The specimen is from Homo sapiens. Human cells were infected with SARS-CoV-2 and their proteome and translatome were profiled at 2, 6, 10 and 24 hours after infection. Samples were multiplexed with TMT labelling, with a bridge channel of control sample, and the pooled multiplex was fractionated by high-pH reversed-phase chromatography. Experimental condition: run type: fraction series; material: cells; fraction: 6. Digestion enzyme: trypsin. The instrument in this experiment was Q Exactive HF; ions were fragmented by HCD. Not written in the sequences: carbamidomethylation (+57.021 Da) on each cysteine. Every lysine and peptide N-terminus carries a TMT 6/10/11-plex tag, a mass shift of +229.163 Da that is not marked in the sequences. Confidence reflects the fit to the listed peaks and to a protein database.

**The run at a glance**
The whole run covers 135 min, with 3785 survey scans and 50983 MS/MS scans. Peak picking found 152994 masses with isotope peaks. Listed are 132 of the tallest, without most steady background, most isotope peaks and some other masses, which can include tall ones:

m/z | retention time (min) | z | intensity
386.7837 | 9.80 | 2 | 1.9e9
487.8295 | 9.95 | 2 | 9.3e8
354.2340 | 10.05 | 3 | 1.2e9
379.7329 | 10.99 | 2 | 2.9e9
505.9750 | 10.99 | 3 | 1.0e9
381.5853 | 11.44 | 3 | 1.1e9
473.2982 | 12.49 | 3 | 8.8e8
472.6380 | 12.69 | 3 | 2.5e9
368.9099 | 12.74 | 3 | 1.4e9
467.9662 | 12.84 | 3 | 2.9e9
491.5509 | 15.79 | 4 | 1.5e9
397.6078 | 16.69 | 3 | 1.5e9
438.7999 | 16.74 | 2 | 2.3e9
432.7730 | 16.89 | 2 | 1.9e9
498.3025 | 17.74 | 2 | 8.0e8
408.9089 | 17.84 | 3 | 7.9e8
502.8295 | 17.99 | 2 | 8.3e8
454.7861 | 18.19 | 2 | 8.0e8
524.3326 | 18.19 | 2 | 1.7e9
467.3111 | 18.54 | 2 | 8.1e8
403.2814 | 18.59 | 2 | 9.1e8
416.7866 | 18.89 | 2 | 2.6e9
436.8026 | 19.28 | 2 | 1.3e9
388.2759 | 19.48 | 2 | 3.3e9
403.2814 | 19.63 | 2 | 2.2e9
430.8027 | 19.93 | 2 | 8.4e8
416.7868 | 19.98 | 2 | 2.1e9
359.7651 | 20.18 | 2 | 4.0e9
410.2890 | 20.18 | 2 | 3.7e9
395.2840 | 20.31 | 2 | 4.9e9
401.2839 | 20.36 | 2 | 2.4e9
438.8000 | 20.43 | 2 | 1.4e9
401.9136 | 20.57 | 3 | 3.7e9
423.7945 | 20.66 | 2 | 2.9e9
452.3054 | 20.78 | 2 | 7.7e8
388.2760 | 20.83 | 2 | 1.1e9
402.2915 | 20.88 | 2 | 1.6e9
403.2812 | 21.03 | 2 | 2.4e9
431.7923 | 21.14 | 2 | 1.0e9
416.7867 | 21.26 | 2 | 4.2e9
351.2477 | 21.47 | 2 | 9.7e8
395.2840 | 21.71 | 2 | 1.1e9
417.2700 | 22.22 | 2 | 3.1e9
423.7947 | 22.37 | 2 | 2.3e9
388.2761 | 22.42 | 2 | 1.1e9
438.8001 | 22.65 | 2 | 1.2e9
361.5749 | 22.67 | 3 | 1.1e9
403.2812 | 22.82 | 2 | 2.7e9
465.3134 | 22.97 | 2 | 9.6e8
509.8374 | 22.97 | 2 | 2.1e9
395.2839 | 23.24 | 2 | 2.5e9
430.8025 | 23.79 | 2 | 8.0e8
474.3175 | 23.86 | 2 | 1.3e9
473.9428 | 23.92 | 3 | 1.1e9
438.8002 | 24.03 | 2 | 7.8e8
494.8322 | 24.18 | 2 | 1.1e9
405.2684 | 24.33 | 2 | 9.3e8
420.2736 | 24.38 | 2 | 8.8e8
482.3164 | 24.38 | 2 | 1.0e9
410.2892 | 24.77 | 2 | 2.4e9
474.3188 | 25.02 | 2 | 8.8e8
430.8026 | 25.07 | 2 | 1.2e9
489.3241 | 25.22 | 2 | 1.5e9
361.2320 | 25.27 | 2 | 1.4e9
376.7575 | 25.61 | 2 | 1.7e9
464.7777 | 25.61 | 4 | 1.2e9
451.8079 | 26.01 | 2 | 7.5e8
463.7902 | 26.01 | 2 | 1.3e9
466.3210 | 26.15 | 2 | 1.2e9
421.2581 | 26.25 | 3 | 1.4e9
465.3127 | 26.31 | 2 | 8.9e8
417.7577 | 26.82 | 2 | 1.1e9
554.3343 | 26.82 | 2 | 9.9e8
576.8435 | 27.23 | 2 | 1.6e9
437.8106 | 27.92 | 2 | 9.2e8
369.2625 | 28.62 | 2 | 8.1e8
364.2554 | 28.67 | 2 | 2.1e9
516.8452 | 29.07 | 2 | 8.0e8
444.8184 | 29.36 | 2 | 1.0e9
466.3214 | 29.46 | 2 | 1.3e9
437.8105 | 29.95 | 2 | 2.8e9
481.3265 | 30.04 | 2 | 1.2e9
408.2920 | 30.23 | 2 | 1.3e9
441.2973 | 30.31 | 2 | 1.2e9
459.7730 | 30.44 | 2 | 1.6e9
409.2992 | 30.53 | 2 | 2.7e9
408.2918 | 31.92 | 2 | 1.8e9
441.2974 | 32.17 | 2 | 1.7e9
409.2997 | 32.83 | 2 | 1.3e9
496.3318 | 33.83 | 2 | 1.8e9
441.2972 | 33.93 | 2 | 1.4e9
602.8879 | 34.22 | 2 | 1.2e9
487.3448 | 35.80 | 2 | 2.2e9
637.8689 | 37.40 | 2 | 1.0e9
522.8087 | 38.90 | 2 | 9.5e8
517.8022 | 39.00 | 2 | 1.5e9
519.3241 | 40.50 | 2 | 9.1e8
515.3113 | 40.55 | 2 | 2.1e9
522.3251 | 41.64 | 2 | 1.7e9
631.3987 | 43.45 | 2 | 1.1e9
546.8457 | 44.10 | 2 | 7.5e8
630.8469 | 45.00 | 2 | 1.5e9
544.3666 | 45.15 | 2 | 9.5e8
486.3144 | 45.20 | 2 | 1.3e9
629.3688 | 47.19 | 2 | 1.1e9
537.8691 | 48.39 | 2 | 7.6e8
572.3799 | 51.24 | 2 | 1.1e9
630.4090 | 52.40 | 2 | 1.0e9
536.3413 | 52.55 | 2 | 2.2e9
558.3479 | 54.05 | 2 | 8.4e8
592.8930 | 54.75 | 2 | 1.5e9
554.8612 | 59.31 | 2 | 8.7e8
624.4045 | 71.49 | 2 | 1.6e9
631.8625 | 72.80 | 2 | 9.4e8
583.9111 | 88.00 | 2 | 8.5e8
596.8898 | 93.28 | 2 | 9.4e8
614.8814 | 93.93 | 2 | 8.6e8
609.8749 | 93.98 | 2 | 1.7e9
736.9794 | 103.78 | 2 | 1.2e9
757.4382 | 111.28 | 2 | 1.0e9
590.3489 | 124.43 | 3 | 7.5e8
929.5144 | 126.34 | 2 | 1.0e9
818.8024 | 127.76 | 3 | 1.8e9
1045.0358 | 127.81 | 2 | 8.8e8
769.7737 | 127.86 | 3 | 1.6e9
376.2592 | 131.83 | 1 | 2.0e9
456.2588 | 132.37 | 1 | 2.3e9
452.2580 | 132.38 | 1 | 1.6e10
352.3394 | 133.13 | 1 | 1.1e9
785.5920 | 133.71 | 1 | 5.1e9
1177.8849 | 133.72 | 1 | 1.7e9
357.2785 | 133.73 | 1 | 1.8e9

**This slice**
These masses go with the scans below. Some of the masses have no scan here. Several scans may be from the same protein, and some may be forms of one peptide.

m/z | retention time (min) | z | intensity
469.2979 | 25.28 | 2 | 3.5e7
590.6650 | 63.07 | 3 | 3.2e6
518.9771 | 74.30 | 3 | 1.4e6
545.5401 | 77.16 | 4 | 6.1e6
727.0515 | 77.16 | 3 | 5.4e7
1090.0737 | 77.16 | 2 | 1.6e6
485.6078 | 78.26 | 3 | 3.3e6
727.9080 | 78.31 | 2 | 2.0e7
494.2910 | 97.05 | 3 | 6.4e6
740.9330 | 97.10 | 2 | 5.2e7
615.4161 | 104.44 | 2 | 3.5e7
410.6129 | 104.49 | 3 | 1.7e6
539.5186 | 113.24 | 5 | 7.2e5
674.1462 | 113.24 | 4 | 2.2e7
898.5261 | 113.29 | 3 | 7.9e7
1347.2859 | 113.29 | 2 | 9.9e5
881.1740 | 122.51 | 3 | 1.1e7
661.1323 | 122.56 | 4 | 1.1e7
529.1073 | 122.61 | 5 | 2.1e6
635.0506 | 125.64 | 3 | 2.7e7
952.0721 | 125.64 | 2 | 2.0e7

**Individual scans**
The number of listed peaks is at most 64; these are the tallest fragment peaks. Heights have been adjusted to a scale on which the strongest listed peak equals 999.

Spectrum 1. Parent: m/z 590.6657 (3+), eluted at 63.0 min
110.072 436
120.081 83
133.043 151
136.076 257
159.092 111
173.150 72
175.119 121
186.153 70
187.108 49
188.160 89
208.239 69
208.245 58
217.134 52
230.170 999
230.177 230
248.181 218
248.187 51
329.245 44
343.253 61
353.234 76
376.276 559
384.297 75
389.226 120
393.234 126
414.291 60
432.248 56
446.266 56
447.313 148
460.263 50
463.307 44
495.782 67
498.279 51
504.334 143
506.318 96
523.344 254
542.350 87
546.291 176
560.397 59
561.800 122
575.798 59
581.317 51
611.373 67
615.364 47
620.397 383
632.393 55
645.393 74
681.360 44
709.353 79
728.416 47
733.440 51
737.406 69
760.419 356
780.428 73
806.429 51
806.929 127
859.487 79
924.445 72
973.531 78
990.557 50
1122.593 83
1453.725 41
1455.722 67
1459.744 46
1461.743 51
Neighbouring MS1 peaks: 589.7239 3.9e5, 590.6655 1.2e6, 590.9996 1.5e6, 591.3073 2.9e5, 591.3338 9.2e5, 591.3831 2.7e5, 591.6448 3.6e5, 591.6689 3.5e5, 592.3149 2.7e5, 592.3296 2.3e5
Fragment ions:
Imm-F: 120.081
Imm-C(cam): 133.043
Imm-Y: 136.076
whole tag: 230.170
y1: 376.276
b4++: 389.226
b1: 393.234
b6++: 495.782
b2: 506.318
y2: 523.344
b7++: 575.798
y3: 620.397
b3-NH3: 645.393
b4-NH3: 760.419
y4: 780.428
b5-NH3: 859.487
b6-NH3: 973.531
b6: 990.557
ID: YLRDVNCPFK (high, 99%)
Source protein: RNA transcription, translation and transport factor protein (RTRAF, Q9Y224)

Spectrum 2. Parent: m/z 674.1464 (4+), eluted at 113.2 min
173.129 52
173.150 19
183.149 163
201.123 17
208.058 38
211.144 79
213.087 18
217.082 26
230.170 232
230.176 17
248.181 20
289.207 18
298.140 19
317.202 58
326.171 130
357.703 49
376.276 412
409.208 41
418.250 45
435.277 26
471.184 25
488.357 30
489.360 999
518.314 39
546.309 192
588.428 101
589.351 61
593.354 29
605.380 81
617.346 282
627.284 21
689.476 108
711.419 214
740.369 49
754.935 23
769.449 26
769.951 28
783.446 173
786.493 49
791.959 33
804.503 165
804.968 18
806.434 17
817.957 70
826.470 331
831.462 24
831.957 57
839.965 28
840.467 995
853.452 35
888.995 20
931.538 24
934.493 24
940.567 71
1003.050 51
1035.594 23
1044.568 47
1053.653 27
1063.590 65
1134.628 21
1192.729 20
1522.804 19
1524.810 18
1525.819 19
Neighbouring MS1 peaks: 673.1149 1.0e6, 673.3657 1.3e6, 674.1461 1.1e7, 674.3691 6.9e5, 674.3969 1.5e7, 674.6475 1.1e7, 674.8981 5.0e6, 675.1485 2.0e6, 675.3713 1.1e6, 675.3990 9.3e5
Fragment ions:
TV-CO internal: 173.129
PL-CO internal: 183.149
TV internal: 201.123
PL internal: 211.144
PD internal: 213.087
DT internal: 217.082
whole tag: 230.170
a1: 289.207
b1: 317.202
PLD internal: 326.171
y1: 376.276
b2: 418.250
PDSGN internal: 471.184
y2: 489.360
a3: 518.314
b3: 546.309
y3: 588.428
a4: 589.351
y9++: 593.354
b9++: 605.380
b4: 617.346
y4: 689.476
b11++: 711.419
b12++: 754.935
b13++: 783.446
y5-H2O: 786.493
y5: 804.503
b14-H2O++: 831.462
b14-NH3++: 831.957
b14++: 840.467
b15++: 888.995
b7: 940.567
b17++: 1003.050
b18-H2O++: 1044.568
b8: 1053.653
b9-NH3: 1192.729
ID: STQAPLIIRPDSGNPLDTVLK (high, 99%)
Source protein: Nicotinamide phosphoribosyltransferase (NAMPT, P43490)

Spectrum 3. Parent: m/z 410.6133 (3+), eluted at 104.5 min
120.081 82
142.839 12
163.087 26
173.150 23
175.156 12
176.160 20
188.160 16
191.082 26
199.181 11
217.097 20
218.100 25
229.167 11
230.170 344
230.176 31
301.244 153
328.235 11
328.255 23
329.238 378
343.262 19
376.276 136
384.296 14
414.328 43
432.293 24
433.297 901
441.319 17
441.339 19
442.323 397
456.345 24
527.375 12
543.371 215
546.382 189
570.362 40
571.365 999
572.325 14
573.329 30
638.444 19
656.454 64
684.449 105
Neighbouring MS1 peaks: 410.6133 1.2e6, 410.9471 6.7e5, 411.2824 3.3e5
Fragment ions:
whole tag: 230.170
a1: 301.244
b1: 329.238
y1: 376.276
a2: 414.328
y2: 433.297
b2: 442.323
a3: 543.371
y3: 546.382
b3: 571.365
a4: 656.454
b4: 684.449
ID: VLEILGK (high, 98%)
Source protein: Nicotinamide phosphoribosyltransferase (NAMPT, P43490)

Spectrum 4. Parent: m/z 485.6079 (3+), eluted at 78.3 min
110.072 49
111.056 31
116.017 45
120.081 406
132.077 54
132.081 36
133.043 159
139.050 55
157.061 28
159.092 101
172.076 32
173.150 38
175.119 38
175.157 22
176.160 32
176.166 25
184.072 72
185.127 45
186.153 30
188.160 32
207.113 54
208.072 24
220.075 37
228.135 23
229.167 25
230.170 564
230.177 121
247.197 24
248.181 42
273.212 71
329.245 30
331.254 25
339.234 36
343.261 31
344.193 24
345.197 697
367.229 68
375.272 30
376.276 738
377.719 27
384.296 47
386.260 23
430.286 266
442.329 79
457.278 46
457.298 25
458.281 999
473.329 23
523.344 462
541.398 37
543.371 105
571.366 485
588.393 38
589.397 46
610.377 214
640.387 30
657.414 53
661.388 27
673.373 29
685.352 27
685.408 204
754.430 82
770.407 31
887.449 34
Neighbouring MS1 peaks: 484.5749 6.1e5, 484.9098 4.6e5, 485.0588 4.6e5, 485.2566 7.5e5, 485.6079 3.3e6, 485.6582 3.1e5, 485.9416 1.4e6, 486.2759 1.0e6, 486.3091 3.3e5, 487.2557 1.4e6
Fragment ions:
Imm-F: 120.081
Imm-C(cam): 133.043
LN internal: 228.135
whole tag: 230.170
b1: 345.197
y1: 376.276
a2: 430.286
b2: 458.281
y2: 523.344
a3: 543.371
b3: 571.366
y3: 610.377
a4: 657.414
b4: 685.408
y4: 770.407
ID: DLLNCSFK (high, 99%)
Source protein: Nicotinamide phosphoribosyltransferase (NAMPT, P43490)

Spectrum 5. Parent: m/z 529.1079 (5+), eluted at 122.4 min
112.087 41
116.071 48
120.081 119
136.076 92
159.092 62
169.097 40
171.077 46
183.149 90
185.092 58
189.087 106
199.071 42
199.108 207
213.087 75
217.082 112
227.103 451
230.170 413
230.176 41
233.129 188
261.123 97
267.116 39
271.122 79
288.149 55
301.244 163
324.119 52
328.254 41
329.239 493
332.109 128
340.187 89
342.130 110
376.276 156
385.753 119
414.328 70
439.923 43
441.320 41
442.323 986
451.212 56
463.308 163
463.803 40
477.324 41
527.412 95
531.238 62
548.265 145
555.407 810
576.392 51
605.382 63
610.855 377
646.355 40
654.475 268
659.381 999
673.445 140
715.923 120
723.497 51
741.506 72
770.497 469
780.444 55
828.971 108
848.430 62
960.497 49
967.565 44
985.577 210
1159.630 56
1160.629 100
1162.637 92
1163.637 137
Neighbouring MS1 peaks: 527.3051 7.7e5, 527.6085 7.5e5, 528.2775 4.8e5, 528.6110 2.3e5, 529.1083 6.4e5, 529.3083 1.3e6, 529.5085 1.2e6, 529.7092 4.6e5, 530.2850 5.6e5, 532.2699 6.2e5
Fragment ions:
Imm-R-NH3: 112.087
Imm-Y: 136.076
DP-CO internal: 185.092
SE-CO internal: 189.087
SE-H2O internal: 199.071
PE-CO internal: 199.108
DP internal: 213.087
SE internal: 217.082
PE internal: 227.103
whole tag: 230.170
PY-CO internal: 233.129
PY internal: 261.123
MR internal: 288.149
a1: 301.244
EDP-H2O internal: 324.119
b1: 329.239
SED internal: 332.109
PEL internal: 340.187
EDP internal: 342.130
y1: 376.276
y5++: 385.753
a2: 414.328
y9+++: 439.923
b2: 442.323
YMR internal: 451.212
y2: 463.308
y6++: 463.803
a3: 527.412
PYMR internal: 548.265
b3: 555.407
y3: 576.392
y8++: 610.855
b4: 654.475
y9++: 659.381
y4: 673.445
y10++: 715.923
b5-H2O: 723.497
b5: 741.506
y5: 770.497
y11++: 780.444
y12++: 828.971
b7-H2O: 967.565
b7: 985.577
ID: VLIVSEDPELPYMRPPLSK (high, 99%)
Source protein: Apoptosis-inducing factor 1, mitochondrial (AIFM1, O95831)

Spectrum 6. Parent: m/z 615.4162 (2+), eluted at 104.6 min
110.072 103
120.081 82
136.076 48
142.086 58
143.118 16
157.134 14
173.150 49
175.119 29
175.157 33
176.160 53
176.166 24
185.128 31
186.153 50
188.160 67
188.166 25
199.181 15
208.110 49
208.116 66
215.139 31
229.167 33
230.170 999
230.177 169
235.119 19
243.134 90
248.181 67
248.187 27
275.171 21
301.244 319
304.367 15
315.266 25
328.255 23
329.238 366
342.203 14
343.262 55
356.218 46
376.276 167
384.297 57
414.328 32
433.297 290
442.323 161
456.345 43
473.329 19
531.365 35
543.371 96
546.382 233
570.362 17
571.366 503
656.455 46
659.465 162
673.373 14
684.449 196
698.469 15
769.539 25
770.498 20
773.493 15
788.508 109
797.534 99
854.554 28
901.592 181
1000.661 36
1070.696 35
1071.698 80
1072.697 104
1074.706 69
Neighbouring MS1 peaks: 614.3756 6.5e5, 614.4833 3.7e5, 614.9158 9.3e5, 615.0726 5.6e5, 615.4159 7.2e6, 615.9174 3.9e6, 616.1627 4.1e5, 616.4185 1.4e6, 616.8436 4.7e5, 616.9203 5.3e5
Same neutral mass as scan 3, at another charge and at about the same time. The peaks in common include scan 3's b1, b2, b3, b4, y1, y2 and y3.
Fragment ions:
LE-CO internal: 215.139
whole tag: 230.170
LE internal: 243.134
a1: 301.244
b1: 329.238
LEI internal: 356.218
y1: 376.276
a2: 414.328
y2: 433.297
b2: 442.323
a3: 543.371
y3: 546.382
b3: 571.366
a4: 656.455
y4: 659.465
b4: 684.449
a5: 769.539
y5-H2O: 770.498
y5: 788.508
b5: 797.534
b6: 854.554
y6: 901.592
ID: VLEILGK (high, 99%)
Source protein: Nicotinamide phosphoribosyltransferase (NAMPT, P43490)

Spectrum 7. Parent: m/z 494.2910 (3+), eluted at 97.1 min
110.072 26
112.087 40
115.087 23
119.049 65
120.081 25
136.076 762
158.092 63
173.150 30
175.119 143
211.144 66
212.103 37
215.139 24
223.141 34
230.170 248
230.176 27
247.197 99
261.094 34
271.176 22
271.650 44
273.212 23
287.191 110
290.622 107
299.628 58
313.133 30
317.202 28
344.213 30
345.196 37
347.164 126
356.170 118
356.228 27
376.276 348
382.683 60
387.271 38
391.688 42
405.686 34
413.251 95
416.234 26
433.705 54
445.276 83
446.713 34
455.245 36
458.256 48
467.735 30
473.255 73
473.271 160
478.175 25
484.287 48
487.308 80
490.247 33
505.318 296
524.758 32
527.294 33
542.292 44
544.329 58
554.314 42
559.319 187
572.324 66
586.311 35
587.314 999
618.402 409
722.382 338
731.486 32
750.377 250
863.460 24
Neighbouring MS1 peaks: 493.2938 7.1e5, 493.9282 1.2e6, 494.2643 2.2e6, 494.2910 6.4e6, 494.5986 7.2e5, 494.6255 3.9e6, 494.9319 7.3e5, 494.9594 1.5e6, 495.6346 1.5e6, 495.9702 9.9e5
Fragment ions:
Imm-Y: 136.076
whole tag: 230.170
b1: 287.191
y1: 376.276
a2: 445.276
b2: 473.271
y2-H2O: 487.308
y2: 505.318
a3: 559.319
b3: 587.314
y3: 618.402
a4: 722.382
y4: 731.486
b4: 750.377
b5: 863.460
ID: GWNYILEK (high, 99%)
Source protein: Nicotinamide phosphoribosyltransferase (NAMPT, P43490)

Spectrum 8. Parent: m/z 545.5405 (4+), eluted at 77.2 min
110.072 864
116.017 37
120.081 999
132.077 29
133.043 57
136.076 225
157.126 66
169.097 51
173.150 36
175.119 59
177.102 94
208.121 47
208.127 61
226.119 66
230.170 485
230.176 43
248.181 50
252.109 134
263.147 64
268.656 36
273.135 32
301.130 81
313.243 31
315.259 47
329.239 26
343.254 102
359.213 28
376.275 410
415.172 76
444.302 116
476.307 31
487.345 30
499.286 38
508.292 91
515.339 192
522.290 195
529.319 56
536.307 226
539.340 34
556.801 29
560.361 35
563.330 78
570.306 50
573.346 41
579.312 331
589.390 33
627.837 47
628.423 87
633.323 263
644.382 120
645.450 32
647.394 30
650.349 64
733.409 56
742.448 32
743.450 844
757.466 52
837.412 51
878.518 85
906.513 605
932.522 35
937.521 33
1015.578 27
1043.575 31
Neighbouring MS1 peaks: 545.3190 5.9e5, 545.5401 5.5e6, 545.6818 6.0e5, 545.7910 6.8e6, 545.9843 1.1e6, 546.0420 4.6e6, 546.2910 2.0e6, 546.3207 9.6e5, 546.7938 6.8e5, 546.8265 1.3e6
Fragment ions:
Imm-H: 110.072
Imm-F: 120.081
Imm-C(cam): 133.043
Imm-Y: 136.076
PA internal: 169.097
PAG internal: 226.119
whole tag: 230.170
HN internal: 252.109
y2++: 268.656
YH-CO internal: 273.135
YH internal: 301.130
a1: 315.259
b1: 343.254
y1: 376.275
YHN internal: 415.172
b2: 444.302
a3: 487.345
b3: 515.339
b7++: 522.290
y2: 536.307
b8-H2O++: 570.306
b8++: 579.312
b9++: 627.837
b4: 628.423
y3-NH3: 633.323
y3: 650.349
b5: 743.450
y5-NH3: 837.412
a6: 878.518
b6: 906.513
a7: 1015.578
b7: 1043.575
ID: LTALDYHNPAGFNCK (high, 99%)
Source protein: RNA transcription, translation and transport factor protein (RTRAF, Q9Y224)

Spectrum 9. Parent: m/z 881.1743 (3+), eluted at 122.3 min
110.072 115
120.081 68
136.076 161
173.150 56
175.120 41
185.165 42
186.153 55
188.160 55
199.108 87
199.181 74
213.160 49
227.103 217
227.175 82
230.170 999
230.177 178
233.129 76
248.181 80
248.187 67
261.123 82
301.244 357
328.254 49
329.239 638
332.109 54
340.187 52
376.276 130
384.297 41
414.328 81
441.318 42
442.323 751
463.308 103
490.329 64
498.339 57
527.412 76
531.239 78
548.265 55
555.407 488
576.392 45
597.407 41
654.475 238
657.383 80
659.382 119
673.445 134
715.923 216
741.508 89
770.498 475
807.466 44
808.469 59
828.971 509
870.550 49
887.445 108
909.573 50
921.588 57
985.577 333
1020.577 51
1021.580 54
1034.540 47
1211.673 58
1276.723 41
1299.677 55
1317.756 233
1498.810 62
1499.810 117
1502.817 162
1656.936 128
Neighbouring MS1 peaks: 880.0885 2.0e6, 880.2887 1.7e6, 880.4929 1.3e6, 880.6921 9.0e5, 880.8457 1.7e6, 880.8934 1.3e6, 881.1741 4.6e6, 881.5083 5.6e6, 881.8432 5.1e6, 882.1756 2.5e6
Same neutral mass as scan 5, at another charge and at about the same time. Shared peaks include scan 5's y1, y2, y3, y4, y5, y9++, y10++ and y12++.
Fragment ions:
Imm-Y: 136.076
IV-CO internal: 185.165
PE-CO internal: 199.108
LI-CO internal: 199.181
IV internal: 213.160
PE internal: 227.103
LI internal: 227.175
whole tag: 230.170
PY-CO internal: 233.129
PY internal: 261.123
a1: 301.244
b1: 329.239
SED internal: 332.109
PEL internal: 340.187
y1: 376.276
a2: 414.328
b2: 442.323
y2: 463.308
a3: 527.412
PYMR internal: 548.265
b3: 555.407
y3: 576.392
b4: 654.475
y9++: 659.382
y4: 673.445
y10++: 715.923
b5: 741.508
y5: 770.498
y12++: 828.971
b6: 870.550
y6-NH3: 909.573
b7: 985.577
b9: 1211.673
y9: 1317.756
y12: 1656.936
ID: VLIVSEDPELPYMRPPLSK (high, 99%)
Source protein: Apoptosis-inducing factor 1, mitochondrial (AIFM1, O95831)

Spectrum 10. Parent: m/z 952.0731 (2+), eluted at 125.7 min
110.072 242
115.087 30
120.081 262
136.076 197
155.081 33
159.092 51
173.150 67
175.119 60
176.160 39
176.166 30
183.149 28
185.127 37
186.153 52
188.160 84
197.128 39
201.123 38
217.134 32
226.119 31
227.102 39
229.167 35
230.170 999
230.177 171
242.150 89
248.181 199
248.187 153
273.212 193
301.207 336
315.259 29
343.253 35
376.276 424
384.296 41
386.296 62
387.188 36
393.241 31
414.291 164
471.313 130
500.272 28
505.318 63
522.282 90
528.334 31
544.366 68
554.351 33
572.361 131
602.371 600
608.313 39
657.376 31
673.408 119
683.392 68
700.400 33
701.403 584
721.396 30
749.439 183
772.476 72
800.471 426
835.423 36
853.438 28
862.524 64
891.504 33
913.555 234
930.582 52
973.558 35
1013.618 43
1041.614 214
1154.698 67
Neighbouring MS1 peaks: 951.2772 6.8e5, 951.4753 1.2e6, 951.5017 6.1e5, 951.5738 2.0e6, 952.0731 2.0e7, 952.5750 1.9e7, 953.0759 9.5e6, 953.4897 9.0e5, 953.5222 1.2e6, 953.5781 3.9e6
Fragment ions:
Imm-F: 120.081
PE internal: 227.102
whole tag: 230.170
IQ internal: 242.150
a1: 273.212
b1: 301.207
y1: 376.276
a2: 386.296
GTEV internal: 387.188
b2: 414.291
b3: 471.313
y2: 505.318
a4: 544.366
b4-H2O: 554.351
b4: 572.361
y3: 602.371
a5: 673.408
b5-H2O: 683.392
b5: 701.403
y4: 749.439
a6: 772.476
b6: 800.471
y5: 862.524
b7: 913.555
y6-NH3: 973.558
a8: 1013.618
b8: 1041.614
b9: 1154.698
ID: ALGTEVIQLFPEK (high, 99%)
Source protein: Apoptosis-inducing factor 1, mitochondrial (AIFM1, O95831)

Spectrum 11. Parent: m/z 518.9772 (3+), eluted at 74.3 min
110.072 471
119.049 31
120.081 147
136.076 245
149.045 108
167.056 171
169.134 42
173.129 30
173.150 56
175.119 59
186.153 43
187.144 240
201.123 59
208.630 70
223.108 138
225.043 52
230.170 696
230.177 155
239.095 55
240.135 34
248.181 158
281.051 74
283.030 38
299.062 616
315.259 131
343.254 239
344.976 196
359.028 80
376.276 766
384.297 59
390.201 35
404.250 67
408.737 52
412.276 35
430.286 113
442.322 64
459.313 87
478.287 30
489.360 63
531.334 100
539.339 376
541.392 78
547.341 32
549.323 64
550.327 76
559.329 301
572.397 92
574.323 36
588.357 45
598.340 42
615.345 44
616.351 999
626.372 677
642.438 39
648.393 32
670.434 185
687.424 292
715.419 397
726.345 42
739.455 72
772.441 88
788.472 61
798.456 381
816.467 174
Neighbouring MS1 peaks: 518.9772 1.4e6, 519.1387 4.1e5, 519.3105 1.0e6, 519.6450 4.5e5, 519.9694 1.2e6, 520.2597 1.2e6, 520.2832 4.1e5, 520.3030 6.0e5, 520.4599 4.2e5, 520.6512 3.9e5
Fragment ions:
Imm-Y: 136.076
VT-CO internal: 173.129
VT internal: 201.123
whole tag: 230.170
a1: 315.259
b1: 343.254
y1: 376.276
b2-H2O: 412.276
b2: 430.286
a3: 531.334
y2: 539.339
b3: 559.329
a4: 588.357
b4-H2O: 598.340
b4: 616.351
y3: 626.372
a5: 687.424
b5: 715.419
y4: 739.455
a6: 788.472
b6-H2O: 798.456
b6: 816.467
ID: LSEGVTISYK (high, 99%)
Source protein: Integrin beta-1 (ITGB1, P05556)

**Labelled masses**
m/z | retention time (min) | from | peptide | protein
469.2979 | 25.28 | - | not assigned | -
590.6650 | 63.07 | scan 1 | YLRDVNCPFK | RTRAF
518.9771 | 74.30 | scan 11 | LSEGVTISYK | ITGB1
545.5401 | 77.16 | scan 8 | LTALDYHNPAGFNCK | RTRAF
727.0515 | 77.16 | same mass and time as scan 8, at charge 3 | LTALDYHNPAGFNCK | RTRAF
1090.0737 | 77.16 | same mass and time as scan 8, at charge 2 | LTALDYHNPAGFNCK | RTRAF
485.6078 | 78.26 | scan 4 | DLLNCSFK | NAMPT
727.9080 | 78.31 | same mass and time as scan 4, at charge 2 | DLLNCSFK | NAMPT
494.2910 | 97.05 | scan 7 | GWNYILEK | NAMPT
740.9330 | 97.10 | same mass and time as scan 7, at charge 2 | GWNYILEK | NAMPT
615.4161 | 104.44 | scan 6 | VLEILGK | NAMPT
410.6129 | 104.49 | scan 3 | VLEILGK | NAMPT
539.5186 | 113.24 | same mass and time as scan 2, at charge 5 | STQAPLIIRPDSGNPLDTVLK | NAMPT
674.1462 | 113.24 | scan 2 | STQAPLIIRPDSGNPLDTVLK | NAMPT
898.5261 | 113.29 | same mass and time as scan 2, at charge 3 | STQAPLIIRPDSGNPLDTVLK | NAMPT
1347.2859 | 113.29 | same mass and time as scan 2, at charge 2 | STQAPLIIRPDSGNPLDTVLK | NAMPT
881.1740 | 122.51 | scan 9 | VLIVSEDPELPYMRPPLSK | AIFM1
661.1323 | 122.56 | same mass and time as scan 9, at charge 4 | VLIVSEDPELPYMRPPLSK | AIFM1
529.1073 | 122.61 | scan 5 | VLIVSEDPELPYMRPPLSK | AIFM1
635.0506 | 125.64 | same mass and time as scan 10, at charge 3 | ALGTEVIQLFPEK | AIFM1
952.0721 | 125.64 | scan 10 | ALGTEVIQLFPEK | AIFM1

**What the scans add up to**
- Scans 1 and 8: 2 peptides of RNA transcription, translation and transport factor protein (RTRAF, Q9Y224). These scans cover residues 6-20 and 63-72 of its 244 residues.
- Scans 2, 3, 4, 6 and 7: 4 peptides of Nicotinamide phosphoribosyltransferase (NAMPT, P43490). These scans cover residues 100-107, 303-330 and 393-400 of its 491 residues.
- Scans 5, 9 and 10: 2 peptides of Apoptosis-inducing factor 1, mitochondrial (AIFM1, O95831). These scans cover residues 159-177 and 325-337 of its 613 residues.